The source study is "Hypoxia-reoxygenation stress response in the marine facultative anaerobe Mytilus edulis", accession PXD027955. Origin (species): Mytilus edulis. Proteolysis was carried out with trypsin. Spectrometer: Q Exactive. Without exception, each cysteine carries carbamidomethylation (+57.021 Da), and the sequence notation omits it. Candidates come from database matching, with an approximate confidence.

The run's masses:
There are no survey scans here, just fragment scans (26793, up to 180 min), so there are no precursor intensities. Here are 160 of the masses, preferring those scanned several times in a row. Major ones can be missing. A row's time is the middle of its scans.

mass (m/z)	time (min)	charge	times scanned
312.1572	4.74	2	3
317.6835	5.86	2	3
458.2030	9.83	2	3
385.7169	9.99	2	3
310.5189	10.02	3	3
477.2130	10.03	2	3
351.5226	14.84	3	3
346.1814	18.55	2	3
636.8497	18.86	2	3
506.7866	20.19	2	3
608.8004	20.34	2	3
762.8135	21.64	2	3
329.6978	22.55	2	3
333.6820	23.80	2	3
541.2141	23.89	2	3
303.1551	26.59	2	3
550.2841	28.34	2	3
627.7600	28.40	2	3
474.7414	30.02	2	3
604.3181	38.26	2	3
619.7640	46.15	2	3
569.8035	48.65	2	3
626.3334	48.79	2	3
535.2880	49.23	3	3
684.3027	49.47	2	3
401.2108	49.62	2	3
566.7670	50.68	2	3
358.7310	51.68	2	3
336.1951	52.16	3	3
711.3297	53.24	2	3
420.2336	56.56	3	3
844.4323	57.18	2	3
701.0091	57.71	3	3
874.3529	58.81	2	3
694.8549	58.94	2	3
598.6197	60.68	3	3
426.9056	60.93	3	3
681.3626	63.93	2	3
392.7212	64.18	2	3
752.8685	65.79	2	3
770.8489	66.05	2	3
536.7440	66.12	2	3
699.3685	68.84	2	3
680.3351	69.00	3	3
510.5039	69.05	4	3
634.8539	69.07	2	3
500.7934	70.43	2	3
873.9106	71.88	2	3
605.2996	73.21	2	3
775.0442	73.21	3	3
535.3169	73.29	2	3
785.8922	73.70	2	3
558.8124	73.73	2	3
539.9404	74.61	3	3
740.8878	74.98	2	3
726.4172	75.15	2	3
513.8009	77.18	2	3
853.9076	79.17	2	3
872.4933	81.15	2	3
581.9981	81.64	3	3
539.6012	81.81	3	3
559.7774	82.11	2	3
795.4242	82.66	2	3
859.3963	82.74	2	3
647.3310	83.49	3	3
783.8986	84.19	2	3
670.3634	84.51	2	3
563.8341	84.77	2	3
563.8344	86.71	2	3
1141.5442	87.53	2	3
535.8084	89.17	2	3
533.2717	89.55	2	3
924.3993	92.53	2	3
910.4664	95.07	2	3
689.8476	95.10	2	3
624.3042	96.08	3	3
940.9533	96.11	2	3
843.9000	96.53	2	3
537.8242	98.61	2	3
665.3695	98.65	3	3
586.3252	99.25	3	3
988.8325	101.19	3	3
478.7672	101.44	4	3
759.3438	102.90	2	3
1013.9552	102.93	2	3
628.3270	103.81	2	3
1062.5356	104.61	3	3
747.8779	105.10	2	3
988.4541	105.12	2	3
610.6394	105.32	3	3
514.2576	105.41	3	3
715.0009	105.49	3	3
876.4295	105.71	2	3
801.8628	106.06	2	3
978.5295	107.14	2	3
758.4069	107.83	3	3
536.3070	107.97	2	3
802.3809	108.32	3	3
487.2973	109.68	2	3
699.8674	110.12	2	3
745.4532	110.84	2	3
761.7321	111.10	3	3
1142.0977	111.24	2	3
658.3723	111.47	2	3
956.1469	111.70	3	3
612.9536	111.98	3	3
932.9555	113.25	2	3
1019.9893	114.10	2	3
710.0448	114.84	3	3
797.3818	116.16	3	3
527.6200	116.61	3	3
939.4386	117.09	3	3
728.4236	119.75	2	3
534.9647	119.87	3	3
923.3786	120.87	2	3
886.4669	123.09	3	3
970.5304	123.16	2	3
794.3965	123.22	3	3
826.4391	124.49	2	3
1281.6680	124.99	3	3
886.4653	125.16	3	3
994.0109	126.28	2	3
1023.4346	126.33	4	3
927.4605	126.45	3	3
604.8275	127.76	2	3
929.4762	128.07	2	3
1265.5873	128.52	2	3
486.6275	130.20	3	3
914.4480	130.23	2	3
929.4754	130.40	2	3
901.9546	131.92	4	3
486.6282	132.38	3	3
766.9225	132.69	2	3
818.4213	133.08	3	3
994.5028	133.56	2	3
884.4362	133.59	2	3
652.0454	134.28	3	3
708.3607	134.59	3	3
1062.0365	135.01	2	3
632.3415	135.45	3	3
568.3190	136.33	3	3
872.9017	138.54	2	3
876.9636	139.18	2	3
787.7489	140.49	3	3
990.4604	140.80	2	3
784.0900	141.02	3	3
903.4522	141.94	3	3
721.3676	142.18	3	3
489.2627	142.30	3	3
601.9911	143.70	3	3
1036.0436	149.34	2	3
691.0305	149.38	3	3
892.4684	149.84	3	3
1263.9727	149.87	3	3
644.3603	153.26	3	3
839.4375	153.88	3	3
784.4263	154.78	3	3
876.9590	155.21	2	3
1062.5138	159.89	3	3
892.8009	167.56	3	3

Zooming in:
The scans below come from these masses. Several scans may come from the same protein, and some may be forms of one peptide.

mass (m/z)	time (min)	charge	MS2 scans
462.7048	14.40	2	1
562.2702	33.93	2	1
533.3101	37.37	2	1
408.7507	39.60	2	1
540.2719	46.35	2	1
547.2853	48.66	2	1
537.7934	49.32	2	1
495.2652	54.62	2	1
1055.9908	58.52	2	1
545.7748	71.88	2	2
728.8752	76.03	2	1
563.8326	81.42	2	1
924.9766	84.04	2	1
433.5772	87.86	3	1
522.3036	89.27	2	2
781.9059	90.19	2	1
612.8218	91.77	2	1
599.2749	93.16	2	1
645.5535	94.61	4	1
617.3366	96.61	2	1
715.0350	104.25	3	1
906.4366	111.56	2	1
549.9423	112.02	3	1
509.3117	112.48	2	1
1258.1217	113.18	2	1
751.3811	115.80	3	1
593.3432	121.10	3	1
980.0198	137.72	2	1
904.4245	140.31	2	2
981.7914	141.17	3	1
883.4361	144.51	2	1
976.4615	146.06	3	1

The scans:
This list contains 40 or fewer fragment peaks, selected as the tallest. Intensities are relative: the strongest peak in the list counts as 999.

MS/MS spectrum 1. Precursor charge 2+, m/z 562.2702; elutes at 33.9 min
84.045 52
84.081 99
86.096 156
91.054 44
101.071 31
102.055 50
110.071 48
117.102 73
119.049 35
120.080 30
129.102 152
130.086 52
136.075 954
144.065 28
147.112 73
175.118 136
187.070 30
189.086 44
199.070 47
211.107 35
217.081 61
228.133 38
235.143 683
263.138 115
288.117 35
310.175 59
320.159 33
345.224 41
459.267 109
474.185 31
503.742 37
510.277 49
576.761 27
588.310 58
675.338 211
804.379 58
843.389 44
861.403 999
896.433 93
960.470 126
Peaks accounted for:
y1 +R	175.118
y4 +ANV	459.267
y5 +E	588.310
y6 +S	675.338
y7 +E	804.379
y8 +G	861.403
y9 +V	960.470
b2 +YV	263.138
b3 +G	320.159
y8-H2O	843.389
a2	235.143
internal GE	187.070
internal ES-CO	189.086
internal ES-H2O	199.070
internal ES	217.081
internal SEA	288.117
Imm-E-H2O	84.045
Imm-E	102.055
Imm-Y	136.075
Likeliest peptide: YVGESEANVR
Conf.: 0.99
Could also be: nothing close
From: Vesicle-fusing ATPase (MEDL_66060, A0A8S3VEG0)

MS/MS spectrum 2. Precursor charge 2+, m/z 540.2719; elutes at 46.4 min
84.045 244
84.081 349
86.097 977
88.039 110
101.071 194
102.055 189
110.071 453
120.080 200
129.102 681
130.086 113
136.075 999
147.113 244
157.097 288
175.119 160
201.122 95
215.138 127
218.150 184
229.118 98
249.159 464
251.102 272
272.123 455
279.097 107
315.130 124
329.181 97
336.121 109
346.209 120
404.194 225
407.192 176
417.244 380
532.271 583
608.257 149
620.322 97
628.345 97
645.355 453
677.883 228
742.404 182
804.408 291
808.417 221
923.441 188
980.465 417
Peaks accounted for:
y1 +K	147.113
y2 +A	218.150
y3 +Q	346.209
y4 +A	417.244
y5 +D	532.271
y6 +I	645.355
y7 +Y	808.417
y8 +D	923.441
y9 +G	980.465
b2 +VG	157.097
b3 +D	272.123
y1-NH3	130.086
y2-NH3	201.122
y3-NH3	329.181
a2	129.102
internal ID	229.118
internal DY-CO	251.102
internal DY	279.097
internal DAQ	315.130
internal GDY	336.121
Imm-Q-NH3	84.045
Imm-K-NH3	84.081
Imm-L/I	86.097
Imm-D	88.039
Imm-Q	101.071
Imm-Y	136.075
Likeliest peptide: VGDYIDAQAK
Conf.: 0.99
Could also be: nothing close
From: Large ribosomal subunit protein uL3m (MEDL_61899, A0A8S3V8X9)

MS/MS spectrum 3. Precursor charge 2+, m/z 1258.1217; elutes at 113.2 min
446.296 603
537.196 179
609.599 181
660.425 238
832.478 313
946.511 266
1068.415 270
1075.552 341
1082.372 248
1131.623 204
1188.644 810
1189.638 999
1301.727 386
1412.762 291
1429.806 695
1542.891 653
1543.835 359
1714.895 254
Peaks accounted for: no ion series assigned
Likeliest peptide: none found

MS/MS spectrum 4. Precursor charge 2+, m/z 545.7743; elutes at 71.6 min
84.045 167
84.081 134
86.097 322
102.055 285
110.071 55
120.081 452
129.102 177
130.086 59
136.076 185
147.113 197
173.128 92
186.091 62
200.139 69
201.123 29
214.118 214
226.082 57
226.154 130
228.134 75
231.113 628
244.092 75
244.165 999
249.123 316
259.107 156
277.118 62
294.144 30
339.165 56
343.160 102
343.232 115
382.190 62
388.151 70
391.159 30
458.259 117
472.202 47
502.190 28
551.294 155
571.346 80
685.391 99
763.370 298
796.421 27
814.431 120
Peaks accounted for:
y1 +K	147.113
y2 +P	244.165
y3 +V	343.232
y4 +D	458.259
y5 +I	571.346
y6 +N	685.391
y7 +E	814.431
b2 +EF	277.118
y1-H2O	129.102
y1-NH3	130.086
y2-H2O	226.154
y7-H2O	796.421
b2-H2O	259.107
b3-H2O	388.151
b4-H2O	502.190
a1	102.055
a2	249.123
internal NI-CO	200.139
internal EN-H2O	226.082
internal NI	228.134
internal EN	244.092
internal NID	343.160
internal FEN	391.159
internal ENID	472.202
Imm-E-H2O	84.045
Imm-K-NH3	84.081
Imm-L/I	86.097
Imm-F	120.081
Likeliest peptide: EFENIDVPK
Conf.: 0.99
Could also be: nothing close
From: DUOX (MEDL_49122, A0A8S3TSJ0)

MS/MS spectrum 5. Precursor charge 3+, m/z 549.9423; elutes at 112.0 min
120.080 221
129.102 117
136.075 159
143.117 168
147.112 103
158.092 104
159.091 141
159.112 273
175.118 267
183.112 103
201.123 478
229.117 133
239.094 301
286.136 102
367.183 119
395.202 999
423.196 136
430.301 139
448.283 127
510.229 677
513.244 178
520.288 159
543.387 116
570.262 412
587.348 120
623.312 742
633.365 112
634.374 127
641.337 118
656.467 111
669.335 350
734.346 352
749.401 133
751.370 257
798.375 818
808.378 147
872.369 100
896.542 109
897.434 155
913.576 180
Peaks accounted for:
y1 +R	175.118
y3 +GY	395.202
y4 +D	510.229
y5 +L	623.312
y6 +Q	751.370
b2 +DL	229.117
b4 +FH	513.244
b5 +G	570.262
b6 +V	669.335
b7 +E	798.375
y1-NH3	158.092
y6-NH3	734.346
y6-H2O^2	367.183
a2	201.123
a6	641.337
internal GVE	286.136
internal HGVE	423.196
Imm-F	120.080
Imm-Y	136.075
Likeliest peptide: DLFHGVEVQLDGYR
Conf.: 0.99
Could also be: nothing close
From: Uncharacterized protein (MEDL_12691, A0A8S3QS46)

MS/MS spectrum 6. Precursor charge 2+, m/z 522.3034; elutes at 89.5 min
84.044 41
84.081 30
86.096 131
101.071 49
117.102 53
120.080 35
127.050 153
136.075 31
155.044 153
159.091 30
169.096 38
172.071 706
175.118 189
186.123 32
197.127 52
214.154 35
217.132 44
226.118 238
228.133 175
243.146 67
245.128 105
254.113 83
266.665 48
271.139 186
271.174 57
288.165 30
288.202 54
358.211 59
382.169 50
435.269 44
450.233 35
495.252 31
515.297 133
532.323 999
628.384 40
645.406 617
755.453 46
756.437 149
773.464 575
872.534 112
Peaks accounted for:
y1 +R	175.118
y2 +I	288.202
y3 +F	435.269
y4 +P	532.323
y4^2	266.665
y5 +L	645.406
y6 +Q	773.464
y7 +V	872.534
b2 +GN	172.071
b3 +V	271.139
y2-NH3	271.174
y4-NH3	515.297
y5-NH3	628.384
y6-NH3	756.437
b2-NH3	155.044
b3-NH3	254.113
b4-NH3	382.169
b5-NH3	495.252
a3	243.146
internal PF-CO	217.132
internal VQ	228.133
internal PF	245.128
internal LPF	358.211
Imm-Q-NH3	84.044
Imm-L/I	86.096
Imm-Q	101.071
Imm-F	120.080
Likeliest peptide: GNVQLPFIR
Conf.: 0.99
Could also be: nothing close
From: DUOX (MEDL_49122, A0A8S3TSJ0)

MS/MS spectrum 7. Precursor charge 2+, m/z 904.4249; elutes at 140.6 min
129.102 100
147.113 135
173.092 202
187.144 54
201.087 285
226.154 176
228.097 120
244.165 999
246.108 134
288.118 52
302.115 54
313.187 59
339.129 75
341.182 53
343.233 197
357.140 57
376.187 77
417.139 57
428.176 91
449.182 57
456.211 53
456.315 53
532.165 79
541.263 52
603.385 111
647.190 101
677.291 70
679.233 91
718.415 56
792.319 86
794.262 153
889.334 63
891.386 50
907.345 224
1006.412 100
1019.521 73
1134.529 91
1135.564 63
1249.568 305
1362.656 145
Peaks accounted for:
y1 +K	147.113
y2 +P	244.165
y3 +V	343.233
y4 +L	456.315
y5 +F	603.385
y6 +D	718.415
y8 +DW	1019.521
y10 +DD	1249.568
y11 +L	1362.656
b2 +AE	201.087
b3 +S	288.118
y1-H2O	129.102
y2-H2O	226.154
b5-H2O	428.176
b6-H2O	541.263
a2	173.092
internal SGT-H2O	228.097
internal SGT	246.108
internal DW	302.115
internal DFL	376.187
internal DDW	417.139
internal WDF	449.182
internal DDDW	532.165
Likeliest peptide: AESGTLDDDWDFLVPK
Conf.: 0.75
Could also be: nothing close

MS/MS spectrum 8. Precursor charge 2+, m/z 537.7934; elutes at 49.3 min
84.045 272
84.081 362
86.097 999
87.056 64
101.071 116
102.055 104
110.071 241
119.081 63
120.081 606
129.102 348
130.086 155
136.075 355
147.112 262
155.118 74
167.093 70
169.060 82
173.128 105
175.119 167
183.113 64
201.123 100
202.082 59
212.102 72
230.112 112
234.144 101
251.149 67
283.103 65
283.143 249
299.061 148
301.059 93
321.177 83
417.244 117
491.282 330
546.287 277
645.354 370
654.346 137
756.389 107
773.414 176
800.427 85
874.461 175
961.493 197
Peaks accounted for:
y1 +R	175.119
y3 +IE	417.244
y4 +E	546.287
y5 +V	645.354
y6 +Q	773.414
y7 +T	874.461
y8 +S	961.493
b2 +LS	201.123
y6-NH3	756.389
b2-H2O	183.113
a2	173.128
Imm-E-H2O	84.045
Imm-L/I	86.097
Imm-Q	101.071
Imm-E	102.055
Likeliest peptide: LSTQVEIER
Conf.: 0.99
Could also be: nothing close
From: SH3KBP1 (MEDL_15033, A0A8S3R1A4)

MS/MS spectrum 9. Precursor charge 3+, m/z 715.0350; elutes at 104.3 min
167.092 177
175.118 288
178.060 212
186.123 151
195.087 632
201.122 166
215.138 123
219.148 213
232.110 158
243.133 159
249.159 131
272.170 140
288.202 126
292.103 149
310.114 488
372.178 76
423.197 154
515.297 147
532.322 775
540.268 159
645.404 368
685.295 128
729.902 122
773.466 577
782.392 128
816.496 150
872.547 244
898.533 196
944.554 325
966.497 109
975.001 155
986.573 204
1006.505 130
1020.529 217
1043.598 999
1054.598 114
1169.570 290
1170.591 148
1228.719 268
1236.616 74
Against scan 6, this peptide measures about 1099.49 Da heavier. The peaks in common include scan 6's y1, y2, y4, y5 and y6.
Peaks accounted for:
y1 +R	175.118
y2 +I	288.202
y4 +PF	532.322
y5 +L	645.404
y6 +Q	773.466
y8 +NV	986.573
y9 +G	1043.598
y11 +GK	1228.719
y13^2 +TE	729.902
y17^2	975.001
b2 +GH	195.087
b3 +D	310.114
b4 +L	423.197
b6 +FD	685.295
y4-NH3	515.297
y17-NH3^2	966.497
b3-H2O	292.103
a2	167.092
internal GK	186.123
Likeliest peptide: GHDLFDTEGKGNVQLPFIR
Conf.: 0.99
Could also be: nothing close
From: DUOX (MEDL_49122, A0A8S3TSJ0)

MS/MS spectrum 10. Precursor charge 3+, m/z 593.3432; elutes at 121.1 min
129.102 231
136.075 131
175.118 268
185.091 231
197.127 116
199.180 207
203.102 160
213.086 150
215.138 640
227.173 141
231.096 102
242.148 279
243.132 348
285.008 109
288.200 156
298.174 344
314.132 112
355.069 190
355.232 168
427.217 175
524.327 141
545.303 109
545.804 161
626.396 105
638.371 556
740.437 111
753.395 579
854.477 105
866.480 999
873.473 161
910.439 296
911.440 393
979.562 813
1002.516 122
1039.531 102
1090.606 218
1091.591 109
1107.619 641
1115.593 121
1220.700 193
Peaks accounted for:
y1 +R	175.118
y2 +I	288.200
y4 +HV	524.327
y5 +N	638.371
y6 +D	753.395
y7 +I	866.480
y8 +I	979.562
y9 +Q	1107.619
y10 +L	1220.700
b2 +IE	243.132
y9-H2O^2	545.303
y9-NH3^2	545.804
b4-H2O	427.217
a2	215.138
internal TT-H2O	185.091
internal LL-CO	199.180
internal TT	203.102
internal ET-H2O	213.086
internal LL	227.173
internal ET	231.096
internal LQ	242.148
internal LLQ	355.232
Likeliest peptide: IETTLLQIIDNHVIR
Conf.: 0.99
Could also be: nothing close
From: Large ribosomal subunit protein uL3m (MEDL_61899, A0A8S3V8X9)

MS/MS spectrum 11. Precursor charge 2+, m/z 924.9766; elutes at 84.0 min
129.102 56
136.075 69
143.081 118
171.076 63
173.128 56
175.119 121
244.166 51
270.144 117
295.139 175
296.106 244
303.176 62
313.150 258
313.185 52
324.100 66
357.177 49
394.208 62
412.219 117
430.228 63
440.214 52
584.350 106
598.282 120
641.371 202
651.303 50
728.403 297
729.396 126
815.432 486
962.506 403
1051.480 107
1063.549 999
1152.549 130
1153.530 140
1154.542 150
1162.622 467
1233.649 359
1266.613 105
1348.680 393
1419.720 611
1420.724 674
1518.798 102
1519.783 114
Peaks accounted for:
y1 +R	175.119
y2 +Q	303.176
y5 +PAI	584.350
y6 +G	641.371
y7 +S	728.403
y8 +S	815.432
y9 +F	962.506
y10 +T	1063.549
y11 +V	1162.622
y12 +A	1233.649
y13 +D	1348.680
y14 +A	1419.720
y15 +V	1518.798
b2 +AA	143.081
b5 +STV	430.228
b4-H2O	313.150
b5-H2O	412.219
b7-H2O	598.282
internal AIQ	313.185
internal VADA	357.177
y14 M+1	1420.724
Likeliest peptide: AASTVADAVTFSSGPAIQR
Conf.: 0.99
Could also be: nothing close
From: SEL1 (MEDL_1720, A0A8S3PQL9)

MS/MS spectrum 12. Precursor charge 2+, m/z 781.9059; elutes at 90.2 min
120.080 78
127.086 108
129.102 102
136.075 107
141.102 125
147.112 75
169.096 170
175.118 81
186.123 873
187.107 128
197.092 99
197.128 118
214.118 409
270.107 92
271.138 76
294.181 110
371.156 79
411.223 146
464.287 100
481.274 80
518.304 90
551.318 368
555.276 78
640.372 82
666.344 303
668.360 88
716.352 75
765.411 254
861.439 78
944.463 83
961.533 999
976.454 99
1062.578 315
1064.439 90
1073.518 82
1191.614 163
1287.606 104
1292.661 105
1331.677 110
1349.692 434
Peaks accounted for:
y1 +K	147.112
y2 +F	294.181
y4 +GL	464.287
y5 +S	551.318
y6 +D	666.344
y7 +V	765.411
y9 +PV	961.533
y9^2	481.274
y10 +T	1062.578
y11 +E	1191.614
y12 +T	1292.661
y13 +G	1349.692
b2 +NV	214.118
b3 +G	271.138
y1-H2O	129.102
y13-H2O	1331.677
b2-NH3	197.092
a2	186.123
internal PV	197.128
internal PVVD	411.223
internal PVVDSG	555.276
Imm-F	120.080
Likeliest peptide: NVGTETPVVDSGLFK
Conf.: 0.99
Could also be: nothing close
From: Tetraspanin (MEDL_42970, A0A8S3T9A2)

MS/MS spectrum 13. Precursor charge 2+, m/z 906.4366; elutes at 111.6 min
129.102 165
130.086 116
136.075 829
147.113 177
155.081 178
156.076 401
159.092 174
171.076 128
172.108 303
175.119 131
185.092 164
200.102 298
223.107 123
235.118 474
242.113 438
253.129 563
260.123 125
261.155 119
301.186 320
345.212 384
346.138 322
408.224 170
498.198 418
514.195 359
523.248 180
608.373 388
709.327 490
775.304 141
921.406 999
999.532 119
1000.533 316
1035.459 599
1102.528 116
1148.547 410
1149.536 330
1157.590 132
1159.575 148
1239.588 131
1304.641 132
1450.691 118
Peaks accounted for:
y1 +K	147.113
y2 +N	261.155
y3 +F	408.224
y4 +D	523.248
y5 +W	709.327
y7 +PD	921.406
y8 +N	1035.459
y9 +I	1148.547
b2 +QA	200.102
y1-H2O	129.102
y1-NH3	130.086
b3-NH3	346.138
a2	172.108
internal PDWD	514.195
internal PDWDFN	775.304
Imm-Y	136.075
Imm-W	159.092
Likeliest peptide: QAYTSIINPDWDFNK
Conf.: 0.99
Could also be: nothing close
From: Vesicle-fusing ATPase (MEDL_66060, A0A8S3VEG0)

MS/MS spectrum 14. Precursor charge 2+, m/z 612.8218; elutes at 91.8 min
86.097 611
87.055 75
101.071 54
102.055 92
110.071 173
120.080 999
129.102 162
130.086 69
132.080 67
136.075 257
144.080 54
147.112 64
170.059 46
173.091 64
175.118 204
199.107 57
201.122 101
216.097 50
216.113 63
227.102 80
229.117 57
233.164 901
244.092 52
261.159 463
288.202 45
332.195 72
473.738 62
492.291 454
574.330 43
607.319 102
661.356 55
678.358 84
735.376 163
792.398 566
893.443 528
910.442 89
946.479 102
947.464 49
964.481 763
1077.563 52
Peaks accounted for:
y1 +R	175.118
y2 +L	288.202
y4 +GF	492.291
y5 +D	607.319
y6 +A	678.358
y7 +G	735.376
y8 +G	792.398
y9 +T	893.443
y10 +A	964.481
y11 +L	1077.563
b2 +FL	261.159
b3 +A	332.195
y10-H2O	946.479
y10-NH3	947.464
y10-H2O^2	473.738
a2	233.164
internal AT	173.091
internal TGG	216.097
internal GAD	244.092
Imm-L/I	86.097
Imm-F	120.080
Likeliest peptide: FLATGGADGFLR
Conf.: 0.99
Could also be: nothing close
From: PREB (MEDL_9199, A0A8S3QFF7)

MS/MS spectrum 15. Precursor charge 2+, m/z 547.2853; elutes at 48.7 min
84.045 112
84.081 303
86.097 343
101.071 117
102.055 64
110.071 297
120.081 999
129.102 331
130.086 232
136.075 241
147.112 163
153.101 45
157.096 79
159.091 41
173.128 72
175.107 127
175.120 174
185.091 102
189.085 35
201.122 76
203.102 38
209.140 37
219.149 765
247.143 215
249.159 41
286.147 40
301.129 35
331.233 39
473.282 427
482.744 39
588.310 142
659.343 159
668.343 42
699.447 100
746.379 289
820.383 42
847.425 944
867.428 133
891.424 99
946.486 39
Peaks accounted for:
y1 +R	175.120
y4 +GIQ	473.282
y5 +D	588.310
y6 +A	659.343
y7 +S	746.379
y8 +T	847.425
y9 +V	946.486
b2 +FV	247.143
y2-NH3	286.147
a2	219.149
internal VT-CO	173.128
internal TS	189.085
internal VT	201.122
Imm-Q-NH3	84.045
Imm-L/I	86.097
Imm-Q	101.071
Imm-F	120.081
Likeliest peptide: FVTSADGIQR
Conf.: 0.99
Could also be: nothing close
From: Dipeptidase (MEDL_5923, A0A8S3Q5G6)

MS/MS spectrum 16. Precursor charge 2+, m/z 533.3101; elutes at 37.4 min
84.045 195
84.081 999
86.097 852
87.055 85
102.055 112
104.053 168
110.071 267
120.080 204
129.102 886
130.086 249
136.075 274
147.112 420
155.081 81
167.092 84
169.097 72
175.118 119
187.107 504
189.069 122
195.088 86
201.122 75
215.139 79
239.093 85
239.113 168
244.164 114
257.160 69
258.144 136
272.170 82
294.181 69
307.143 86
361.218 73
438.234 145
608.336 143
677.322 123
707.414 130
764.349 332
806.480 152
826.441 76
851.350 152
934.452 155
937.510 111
Peaks accounted for:
y1 +K	147.112
y3 +YQ	438.234
y5 +GI	608.336
y6 +V	707.414
y7 +V	806.480
y8 +M	937.510
y1-H2O	129.102
y1-NH3	130.086
y2-H2O	257.160
y2-NH3	258.144
Imm-Q-NH3	84.045
Imm-K-NH3	84.081
Imm-L/I	86.097
Imm-M	104.053
Imm-Y	136.075
Likeliest peptide: KMVVGIYQK
Conf.: 0.99
Could also be: nothing close
From: DUOX (MEDL_49122, A0A8S3TSJ0)

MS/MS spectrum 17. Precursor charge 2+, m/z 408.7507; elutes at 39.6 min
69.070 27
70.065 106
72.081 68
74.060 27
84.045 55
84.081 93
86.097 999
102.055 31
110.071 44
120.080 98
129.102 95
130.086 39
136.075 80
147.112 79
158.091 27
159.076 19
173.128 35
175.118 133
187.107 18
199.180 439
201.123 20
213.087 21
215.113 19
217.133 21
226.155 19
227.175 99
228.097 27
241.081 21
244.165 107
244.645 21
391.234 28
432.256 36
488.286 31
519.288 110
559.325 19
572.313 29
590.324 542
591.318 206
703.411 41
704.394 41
Peaks accounted for:
y1 +R	175.118
y4 +SIG	432.256
y5 +S	519.288
y6 +A	590.324
y7 +I	703.411
b2 +LI	227.175
y1-NH3	158.091
y2-NH3	215.113
y6-H2O	572.313
a2	199.180
internal AS	159.076
internal SI-CO	173.128
internal SI	201.123
Imm-L/I	86.097
Likeliest peptide: LIASSIGR
Conf.: 0.99
Could also be: nothing close
From: PREB (MEDL_9199, A0A8S3QFF7)

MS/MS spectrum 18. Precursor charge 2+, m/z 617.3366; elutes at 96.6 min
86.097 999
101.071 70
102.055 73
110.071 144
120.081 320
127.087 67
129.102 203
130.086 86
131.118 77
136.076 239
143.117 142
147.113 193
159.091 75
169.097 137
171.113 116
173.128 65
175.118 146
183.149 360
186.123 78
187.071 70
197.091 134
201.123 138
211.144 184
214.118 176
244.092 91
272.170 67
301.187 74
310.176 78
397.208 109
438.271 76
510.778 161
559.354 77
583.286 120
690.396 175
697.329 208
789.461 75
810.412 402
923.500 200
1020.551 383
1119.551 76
Peaks accounted for:
y1 +K	147.113
y2 +Y	310.176
y3 +S	397.208
y4 +W	583.286
y5 +N	697.329
y6 +L	810.412
y7 +L	923.500
y8 +P	1020.551
y8^2	510.778
b2 +VN	214.118
y1-H2O	129.102
y1-NH3	130.086
b2-NH3	197.091
a2	186.123
internal PL-CO	183.149
internal PL	211.144
internal NPLL	438.271
Imm-L/I	86.097
Imm-Y	136.076
Imm-W	159.091
Likeliest peptide: VNPLLNWSYK
Conf.: 0.99
Could also be: nothing close
From: FAD synthase (MEDL_30090, A0A8S3SHF8)

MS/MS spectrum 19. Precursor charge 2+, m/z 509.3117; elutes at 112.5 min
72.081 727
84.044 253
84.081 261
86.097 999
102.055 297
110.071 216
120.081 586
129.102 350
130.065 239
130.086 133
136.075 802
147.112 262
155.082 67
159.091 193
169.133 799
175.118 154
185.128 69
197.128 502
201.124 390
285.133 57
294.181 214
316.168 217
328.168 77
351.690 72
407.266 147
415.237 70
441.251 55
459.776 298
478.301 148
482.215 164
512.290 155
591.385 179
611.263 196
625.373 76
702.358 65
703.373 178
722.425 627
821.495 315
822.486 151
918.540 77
Peaks accounted for:
y1 +K	147.112
y2 +F	294.181
y3 +L	407.266
y4 +A	478.301
y5 +L	591.385
y6 +M	722.425
y7 +V	821.495
y8 +P	918.540
y8^2	459.776
b2 +VP	197.128
y1-H2O	129.102
y1-NH3	130.086
a2	169.133
internal LA	185.128
internal MLA	316.168
internal PVM	328.168
internal VMLA	415.237
internal PVML	441.251
internal PVMLA	512.290
internal PVMLAL	625.373
Imm-V	72.081
Imm-K-NH3	84.081
Imm-L/I	86.097
Imm-F	120.081
Likeliest peptide: VPVMLALFK
Conf.: 0.99
Could also be: nothing close
From: SEL1 (MEDL_1720, A0A8S3PQL9)

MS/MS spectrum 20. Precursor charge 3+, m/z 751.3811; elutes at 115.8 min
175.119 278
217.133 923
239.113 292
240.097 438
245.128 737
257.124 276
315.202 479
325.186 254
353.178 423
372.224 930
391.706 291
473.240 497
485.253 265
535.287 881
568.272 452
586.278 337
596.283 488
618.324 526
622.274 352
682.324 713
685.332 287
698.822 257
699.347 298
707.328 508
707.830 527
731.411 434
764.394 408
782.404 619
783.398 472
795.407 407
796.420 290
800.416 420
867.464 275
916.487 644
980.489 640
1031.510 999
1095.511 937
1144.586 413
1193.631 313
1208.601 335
Peaks accounted for:
y3 +PAK	315.202
y4 +G	372.224
y5 +Y	535.287
y6 +M[Oxidation]	682.324
y7 +L	795.407
y9 +GQ	980.489
y10 +D	1095.511
y11 +I	1208.601
b2 +QQ	257.124
b5 +ISE	586.278
b7 +IT	800.416
y6-CH4SO	618.324
y7-CH4SO	731.411
y9-CH4SO	916.487
y10-CH4SO	1031.510
y11-NH3^2	596.283
b2-H2O	239.113
b2-NH3	240.097
b3-NH3	353.178
b5-H2O	568.272
b7-H2O	782.404
b7-NH3	783.398
internal PF-CO	217.133
internal PF	245.128
internal PFID	473.240
Likeliest peptide: QQISEITPFIDGQLM[Oxidation]YGPAK
Conf.: 0.99
Could also be: nothing close
From: DUOX (MEDL_49122, A0A8S3TSJ0)

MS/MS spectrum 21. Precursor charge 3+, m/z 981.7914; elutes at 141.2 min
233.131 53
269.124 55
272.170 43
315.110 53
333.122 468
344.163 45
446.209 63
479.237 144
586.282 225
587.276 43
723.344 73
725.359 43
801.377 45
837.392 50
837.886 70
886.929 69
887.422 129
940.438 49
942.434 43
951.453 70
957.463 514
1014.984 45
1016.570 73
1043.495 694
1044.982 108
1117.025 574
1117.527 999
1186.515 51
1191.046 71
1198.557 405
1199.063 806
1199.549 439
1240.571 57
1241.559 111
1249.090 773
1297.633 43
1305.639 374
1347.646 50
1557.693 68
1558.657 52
Peaks accounted for:
y2 +PR	272.170
y5 +PGC	586.282
y8 +SQR	957.463
y8^2	479.237
y12^2	723.344
y14^2 +VE	837.392
y15^2 +V	886.929
y17^2 +QQ	1014.984
y18^2 +G	1043.495
y19^2 +F	1117.025
y20^2 +Y	1198.557
y21^2 +T	1249.090
y22^2 +I	1305.639
b3 +NAM[Oxidation]	333.122
b4 +I	446.209
y6-NH3	725.359
y8-NH3	940.438
y10-NH3	1186.515
y13-NH3	1557.693
y16-NH3^2	942.434
y21-NH3^2	1240.571
b3-CH4SO	269.124
b3-H2O	315.110
y14^2 M+1	837.886
y19^2 M+1	1117.527
y20^2 M+1	1199.063
Likeliest peptide: NAM[Oxidation]ITYFGQQVVEEIMDSQRPGCPR selected as M+1
Conf.: 0.99
Could also be: nothing close
From: DUOX (MEDL_49122, A0A8S3TSJ0)

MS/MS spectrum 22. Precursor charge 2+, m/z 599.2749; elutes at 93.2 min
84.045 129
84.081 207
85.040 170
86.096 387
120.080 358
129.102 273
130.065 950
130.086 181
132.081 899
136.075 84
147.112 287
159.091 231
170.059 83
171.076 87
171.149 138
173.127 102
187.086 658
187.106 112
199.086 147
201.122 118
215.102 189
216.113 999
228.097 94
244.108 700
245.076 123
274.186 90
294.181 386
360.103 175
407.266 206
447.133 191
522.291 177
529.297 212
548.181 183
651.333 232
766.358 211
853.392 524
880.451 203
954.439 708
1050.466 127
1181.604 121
Peaks accounted for:
y1 +K	147.112
y2 +F	294.181
y3 +L	407.266
y4 +D	522.291
y5 +E	651.333
y6 +D	766.358
y7 +S	853.392
y8 +T	954.439
b2 +GW	244.108
y1-H2O	129.102
y1-NH3	130.086
a2	216.113
internal DE	245.076
internal DED	360.103
internal SDED	447.133
Imm-E-H2O	84.045
Imm-K-NH3	84.081
Imm-L/I	86.096
Imm-F	120.080
Imm-W	159.091
Likeliest peptide: GWTSDEDLFK
Conf.: 0.99
Could also be: nothing close
From: DUOX (MEDL_49122, A0A8S3TSJ0)

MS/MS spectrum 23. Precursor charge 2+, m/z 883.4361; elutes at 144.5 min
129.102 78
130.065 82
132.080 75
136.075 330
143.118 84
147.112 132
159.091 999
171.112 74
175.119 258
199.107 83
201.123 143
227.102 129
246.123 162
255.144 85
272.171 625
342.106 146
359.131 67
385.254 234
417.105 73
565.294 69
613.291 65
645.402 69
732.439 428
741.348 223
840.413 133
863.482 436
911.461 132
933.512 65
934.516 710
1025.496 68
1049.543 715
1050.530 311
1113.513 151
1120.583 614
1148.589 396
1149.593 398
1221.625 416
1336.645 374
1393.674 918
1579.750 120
Peaks accounted for:
y1 +R	175.119
y2 +P	272.171
y3 +I	385.254
y5 +FI	645.402
y6 +S	732.439
y7 +M	863.482
y8 +A	934.516
y9 +D	1049.543
y10 +A	1120.583
y11 +T	1221.625
y12 +D	1336.645
y13 +G	1393.674
y14 +W	1579.750
y2-NH3	255.144
Imm-W	159.091
Likeliest peptide: VSWGDTADAMSFIIPR
Conf.: 0.99
Could also be: nothing close
From: Gamma-secretase subunit PEN-2 (MEDL_50273, A0A8S3TW81)

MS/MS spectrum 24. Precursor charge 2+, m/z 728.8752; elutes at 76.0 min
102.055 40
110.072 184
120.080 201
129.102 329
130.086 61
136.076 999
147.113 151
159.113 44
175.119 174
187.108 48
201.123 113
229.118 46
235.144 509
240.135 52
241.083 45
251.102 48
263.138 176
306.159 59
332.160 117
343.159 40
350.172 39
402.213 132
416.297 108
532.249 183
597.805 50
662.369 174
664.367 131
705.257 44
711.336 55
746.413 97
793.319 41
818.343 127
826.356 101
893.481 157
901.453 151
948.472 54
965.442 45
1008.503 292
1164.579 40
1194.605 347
Peaks accounted for:
y1 +K	147.113
y3 +LR	416.297
y6 +SQD	746.413
y7 +F	893.481
y8 +D	1008.503
y10 +SV	1194.605
y10^2	597.805
b2 +VY	263.138
b3 +S	350.172
b6 +VDF	711.336
y1-H2O	129.102
y1-NH3	130.086
b3-H2O	332.160
a2	235.144
internal SV-CO	159.113
internal SV	187.108
internal DL-CO	201.123
internal DL	229.118
internal YS	251.102
Imm-F	120.080
Imm-Y	136.076
Likeliest peptide: VYSVDFSQDLRK
Conf.: 0.99
Could also be: nothing close
From: Dipeptidase (MEDL_5923, A0A8S3Q5G6)

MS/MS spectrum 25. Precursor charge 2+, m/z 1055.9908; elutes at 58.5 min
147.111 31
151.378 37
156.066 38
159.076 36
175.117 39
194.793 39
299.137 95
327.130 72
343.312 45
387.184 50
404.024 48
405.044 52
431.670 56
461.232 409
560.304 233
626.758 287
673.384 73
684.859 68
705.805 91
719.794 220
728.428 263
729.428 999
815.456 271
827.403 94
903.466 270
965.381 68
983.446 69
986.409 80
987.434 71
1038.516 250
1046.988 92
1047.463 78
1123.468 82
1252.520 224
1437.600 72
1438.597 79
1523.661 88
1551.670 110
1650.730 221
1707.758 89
Peaks accounted for:
y1 +K	147.111
y4 +GQE	461.232
y5 +V	560.304
y6 +I	673.384
y14^2	827.403
b10	986.409
b11 +H	1123.468
b12 +E	1252.520
b12^2	626.758
b13 +W	1438.597
b13^2	719.794
b14 +I	1551.670
b15 +V	1650.730
b16 +G	1707.758
y3-NH3	387.184
a2	159.076
parent-H2O^2	1046.988
parent-NH3^2	1047.463
Likeliest peptide: GEGVDEGRGEHEWIVGQEK
Conf.: 0.99
Could also be: nothing close
From: EHD1 (MEDL_62611, A0A8S3UZJ1)

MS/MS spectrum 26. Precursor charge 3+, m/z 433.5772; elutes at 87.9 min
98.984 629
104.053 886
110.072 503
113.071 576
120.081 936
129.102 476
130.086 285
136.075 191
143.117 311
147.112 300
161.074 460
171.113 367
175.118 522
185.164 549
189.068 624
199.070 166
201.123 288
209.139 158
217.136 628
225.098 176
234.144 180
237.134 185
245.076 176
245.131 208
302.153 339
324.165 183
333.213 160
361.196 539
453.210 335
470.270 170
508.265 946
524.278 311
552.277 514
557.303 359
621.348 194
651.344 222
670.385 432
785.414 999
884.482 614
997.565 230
Peaks accounted for:
y1 +K	147.112
y2 +S	234.144
y3 +V	333.213
y4 +H	470.270
y5 +S	557.303
y6 +L	670.385
y7 +D	785.414
y8 +V	884.482
y9 +L	997.565
b2 +IG	171.113
b3 +M	302.153
y1-H2O	129.102
y1-NH3	130.086
a2	143.117
internal SHV	324.165
internal DLSH	453.210
Imm-M	104.053
Imm-H	110.072
Likeliest peptide: IGMLVDLSHVSK
Conf.: 0.99
Could also be: nothing close
From: Dipeptidase (MEDL_5923, A0A8S3Q5G6)

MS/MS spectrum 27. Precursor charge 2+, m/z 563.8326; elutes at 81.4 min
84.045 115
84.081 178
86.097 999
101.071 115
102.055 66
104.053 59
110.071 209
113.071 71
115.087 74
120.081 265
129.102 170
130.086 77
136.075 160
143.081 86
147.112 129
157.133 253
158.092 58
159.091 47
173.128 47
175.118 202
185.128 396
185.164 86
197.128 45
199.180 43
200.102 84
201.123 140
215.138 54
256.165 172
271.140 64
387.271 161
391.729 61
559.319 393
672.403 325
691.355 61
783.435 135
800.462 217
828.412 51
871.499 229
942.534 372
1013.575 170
Peaks accounted for: no ion series assigned
Likeliest peptide: unassigned

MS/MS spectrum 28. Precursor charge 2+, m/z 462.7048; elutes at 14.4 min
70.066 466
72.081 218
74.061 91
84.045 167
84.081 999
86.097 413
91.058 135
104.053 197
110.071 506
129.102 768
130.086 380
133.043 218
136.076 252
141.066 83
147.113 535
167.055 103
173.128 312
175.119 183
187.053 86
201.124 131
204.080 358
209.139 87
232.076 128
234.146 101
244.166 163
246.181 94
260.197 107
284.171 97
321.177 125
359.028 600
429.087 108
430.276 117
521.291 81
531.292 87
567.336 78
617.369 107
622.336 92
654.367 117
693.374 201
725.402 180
Peaks accounted for: no ion series assigned
Likeliest peptide: unknown

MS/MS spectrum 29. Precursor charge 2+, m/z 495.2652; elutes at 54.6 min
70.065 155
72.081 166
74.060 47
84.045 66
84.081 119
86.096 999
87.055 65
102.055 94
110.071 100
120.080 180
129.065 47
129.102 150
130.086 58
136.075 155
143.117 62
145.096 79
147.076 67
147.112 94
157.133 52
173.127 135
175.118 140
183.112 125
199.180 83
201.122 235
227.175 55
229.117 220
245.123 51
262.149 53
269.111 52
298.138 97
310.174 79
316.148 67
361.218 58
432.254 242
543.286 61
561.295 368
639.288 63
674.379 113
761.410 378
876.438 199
Peaks accounted for:
y1 +R	175.118
y2 +S	262.149
y3 +V	361.218
y4 +A	432.254
y5 +E	561.295
y6 +L	674.379
y7 +S	761.410
y8 +D	876.438
b2 +LD	229.117
b3 +S	316.148
y2-NH3	245.123
y5-H2O	543.286
b3-H2O	298.138
a2	201.122
Imm-V	72.081
Imm-E-H2O	84.045
Imm-L/I	86.096
Imm-E	102.055
Likeliest peptide: LDSLEAVSR
Conf.: 0.99
Could also be: nothing close
From: Uncharacterized protein (MEDL_34431, A0A8S3SM10)

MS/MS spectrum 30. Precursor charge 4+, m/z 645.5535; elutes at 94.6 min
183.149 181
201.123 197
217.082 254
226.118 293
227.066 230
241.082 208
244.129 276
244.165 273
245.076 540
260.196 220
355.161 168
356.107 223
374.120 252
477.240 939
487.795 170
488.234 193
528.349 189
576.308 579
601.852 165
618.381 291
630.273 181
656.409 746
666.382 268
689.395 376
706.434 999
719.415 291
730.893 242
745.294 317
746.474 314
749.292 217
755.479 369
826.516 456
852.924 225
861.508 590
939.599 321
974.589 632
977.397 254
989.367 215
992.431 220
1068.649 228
Peaks accounted for:
y2 +LK	260.196
y6	618.381
y7 +K	746.474
y8 +D	861.508
y9 +I	974.589
y9^2	487.795
y11^2 +DI	601.852
y12^2 +E	666.382
y13^2 +E	730.893
y15^2 +DE	852.924
b2 +DK	244.129
b5 +EQE	630.273
b6 +D	745.294
b8 +ED	989.367
b2-H2O	226.118
b3-H2O	355.161
internal EDE-H2O	356.107
internal EDE	374.120
Likeliest peptide: DKEQEDEDEEEDIIDKTGTVLK selected as M+1
Conf.: 0.99
Could also be: nothing close
From: a variant or close relative of PIEZO1_2 (MEDL_21209, A0A8S3RFI7)

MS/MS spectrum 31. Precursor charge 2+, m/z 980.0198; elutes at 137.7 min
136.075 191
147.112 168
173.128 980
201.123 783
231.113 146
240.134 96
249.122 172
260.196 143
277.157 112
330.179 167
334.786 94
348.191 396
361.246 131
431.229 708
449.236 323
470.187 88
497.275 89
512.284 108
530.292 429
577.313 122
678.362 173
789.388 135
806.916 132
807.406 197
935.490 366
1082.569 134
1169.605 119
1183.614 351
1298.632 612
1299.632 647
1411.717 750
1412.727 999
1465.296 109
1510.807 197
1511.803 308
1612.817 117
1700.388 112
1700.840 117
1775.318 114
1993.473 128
Peaks accounted for:
y1 +K	147.112
y2 +I	260.196
y3 +T	361.246
y5 +TD	577.313
y6 +T	678.362
y7 +E	807.406
y8 +K	935.490
y9 +F	1082.569
y10 +T	1183.614
y11 +D	1298.632
y12 +L	1411.717
y13 +V	1510.807
b2 +SL	201.123
b3 +F	348.191
b4 +T	449.236
y7-H2O	789.388
b3-H2O	330.179
b4-H2O	431.229
b5-H2O	530.292
a2	173.128
internal FT-H2O	231.113
internal FT	249.122
y11 M+1	1299.632
y12 M+1	1412.727
y13 M+1	1511.803
Likeliest peptide: SLFTVLDTFKETTDTIK
Conf.: 0.99
Could also be: nothing close
From: MICOS complex subunit (MEDL_54355, A0A8S3UHE8)

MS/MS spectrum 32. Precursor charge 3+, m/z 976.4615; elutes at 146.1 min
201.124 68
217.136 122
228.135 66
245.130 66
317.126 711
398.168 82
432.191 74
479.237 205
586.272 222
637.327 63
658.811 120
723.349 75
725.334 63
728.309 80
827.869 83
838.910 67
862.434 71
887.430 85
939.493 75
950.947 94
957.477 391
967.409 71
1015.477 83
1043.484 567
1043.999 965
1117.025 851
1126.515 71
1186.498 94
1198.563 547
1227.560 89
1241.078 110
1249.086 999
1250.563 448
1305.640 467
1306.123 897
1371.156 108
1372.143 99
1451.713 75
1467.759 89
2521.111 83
Peaks accounted for:
y5	586.272
y8 +SQR	957.477
y8^2	479.237
y11^2 +IMD	658.811
y12^2 +E	723.349
y16^2	950.947
y18^2 +GQ	1043.484
y19^2 +F	1117.025
y20^2 +Y	1198.563
y21^2 +T	1249.086
y22^2 +I	1305.640
y23^2 +M	1371.156
b3 +NAM	317.126
y10-NH3	1186.498
internal MI-CO	217.136
internal QV	228.135
internal MI	245.130
Likeliest peptide: NAMITYFGQQVVEEIMDSQRPGCPR selected as M+1
Conf.: 0.90
Could also be: nothing close
From: DUOX (MEDL_49122, A0A8S3TSJ0)

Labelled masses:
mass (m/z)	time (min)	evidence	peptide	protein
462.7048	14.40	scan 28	unknown	-
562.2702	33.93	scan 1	YVGESEANVR	Vesicle-fusing ATPase (A0A8S3VEG0)
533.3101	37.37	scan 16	KMVVGIYQK	DUOX (A0A8S3TSJ0)
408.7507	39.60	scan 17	LIASSIGR	PREB (A0A8S3QFF7)
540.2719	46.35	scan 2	VGDYIDAQAK	Large ribosomal subunit protein uL3m (A0A8S3V8X9)
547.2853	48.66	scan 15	FVTSADGIQR	Dipeptidase (A0A8S3Q5G6)
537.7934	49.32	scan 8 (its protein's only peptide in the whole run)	LSTQVEIER	SH3KBP1 (A0A8S3R1A4) (rests on one peptide)
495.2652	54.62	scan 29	LDSLEAVSR	Uncharacterized protein (A0A8S3SM10)
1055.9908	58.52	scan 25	GEGVDEGRGEHEWIVGQEK	EHD1 (A0A8S3UZJ1)
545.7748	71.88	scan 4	EFENIDVPK	DUOX (A0A8S3TSJ0)
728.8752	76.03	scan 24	VYSVDFSQDLRK	Dipeptidase (A0A8S3Q5G6)
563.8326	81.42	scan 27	unknown	-
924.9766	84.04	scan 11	AASTVADAVTFSSGPAIQR	SEL1 (A0A8S3PQL9)
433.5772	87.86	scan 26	IGMLVDLSHVSK	Dipeptidase (A0A8S3Q5G6)
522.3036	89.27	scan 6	GNVQLPFIR	DUOX (A0A8S3TSJ0)
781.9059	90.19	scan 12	NVGTETPVVDSGLFK	Tetraspanin (A0A8S3T9A2)
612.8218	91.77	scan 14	FLATGGADGFLR	PREB (A0A8S3QFF7)
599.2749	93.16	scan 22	GWTSDEDLFK	DUOX (A0A8S3TSJ0)
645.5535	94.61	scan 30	DKEQEDEDEEEDIIDKTGTVLK selected as M+1	a variant or close relative of PIEZO1_2 (A0A8S3RFI7)
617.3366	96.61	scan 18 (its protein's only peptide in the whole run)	VNPLLNWSYK	FAD synthase (A0A8S3SHF8) (rests on one peptide)
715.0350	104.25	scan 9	GHDLFDTEGKGNVQLPFIR	DUOX (A0A8S3TSJ0)
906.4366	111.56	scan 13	QAYTSIINPDWDFNK	Vesicle-fusing ATPase (A0A8S3VEG0)
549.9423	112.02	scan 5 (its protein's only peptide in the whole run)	DLFHGVEVQLDGYR	Uncharacterized protein (A0A8S3QS46) (rests on one peptide)
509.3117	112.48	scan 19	VPVMLALFK	SEL1 (A0A8S3PQL9)
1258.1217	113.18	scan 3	unknown	-
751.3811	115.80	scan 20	QQISEITPFIDGQLM[Oxidation]YGPAK	DUOX (A0A8S3TSJ0)
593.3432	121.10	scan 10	IETTLLQIIDNHVIR	Large ribosomal subunit protein uL3m (A0A8S3V8X9)
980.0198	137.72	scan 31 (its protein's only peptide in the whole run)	SLFTVLDTFKETTDTIK	MICOS complex subunit (A0A8S3UHE8) (rests on one peptide)
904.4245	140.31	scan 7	AESGTLDDDWDFLVPK (uncertain)	-
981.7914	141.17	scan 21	NAM[Oxidation]ITYFGQQVVEEIMDSQRPGCPR selected as M+1	DUOX (A0A8S3TSJ0)
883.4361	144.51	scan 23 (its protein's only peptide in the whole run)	VSWGDTADAMSFIIPR	Gamma-secretase subunit PEN-2 (A0A8S3TW81) (rests on one peptide)
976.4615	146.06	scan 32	NAMITYFGQQVVEEIMDSQRPGCPR selected as M+1	DUOX (A0A8S3TSJ0)

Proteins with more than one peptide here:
- Scans 1 and 13: 2 peptides of Vesicle-fusing ATPase (MEDL_66060, A0A8S3VEG0). These scans cover residues 217-231 and 308-317 of its 754 residues.
- Scans 2 and 10: 2 peptides of Large ribosomal subunit protein uL3m (MEDL_61899, A0A8S3V8X9). These scans cover residues 120-134 and 213-222 of its 369 residues.
- Scans 4, 6, 9, 16, 20, 21, 22 and 32: 7 peptides of DUOX (MEDL_49122, A0A8S3TSJ0). These scans cover residues 93-145, 161-180, 276-285 and 296-304 of its 329 residues.
- Scans 11 and 19: 2 peptides of SEL1 (MEDL_1720, A0A8S3PQL9). These scans cover residues 837-855 and 1220-1228 of its 1284 residues.
- Scans 14 and 17: 2 peptides of PREB (MEDL_9199, A0A8S3QFF7). These scans cover residues 57-64 and 166-177 of its 409 residues.
- Scans 15, 24 and 26: 3 peptides of Dipeptidase (MEDL_5923, A0A8S3Q5G6). These scans cover residues 112-123, 187-196 and 275-286 of its 379 residues.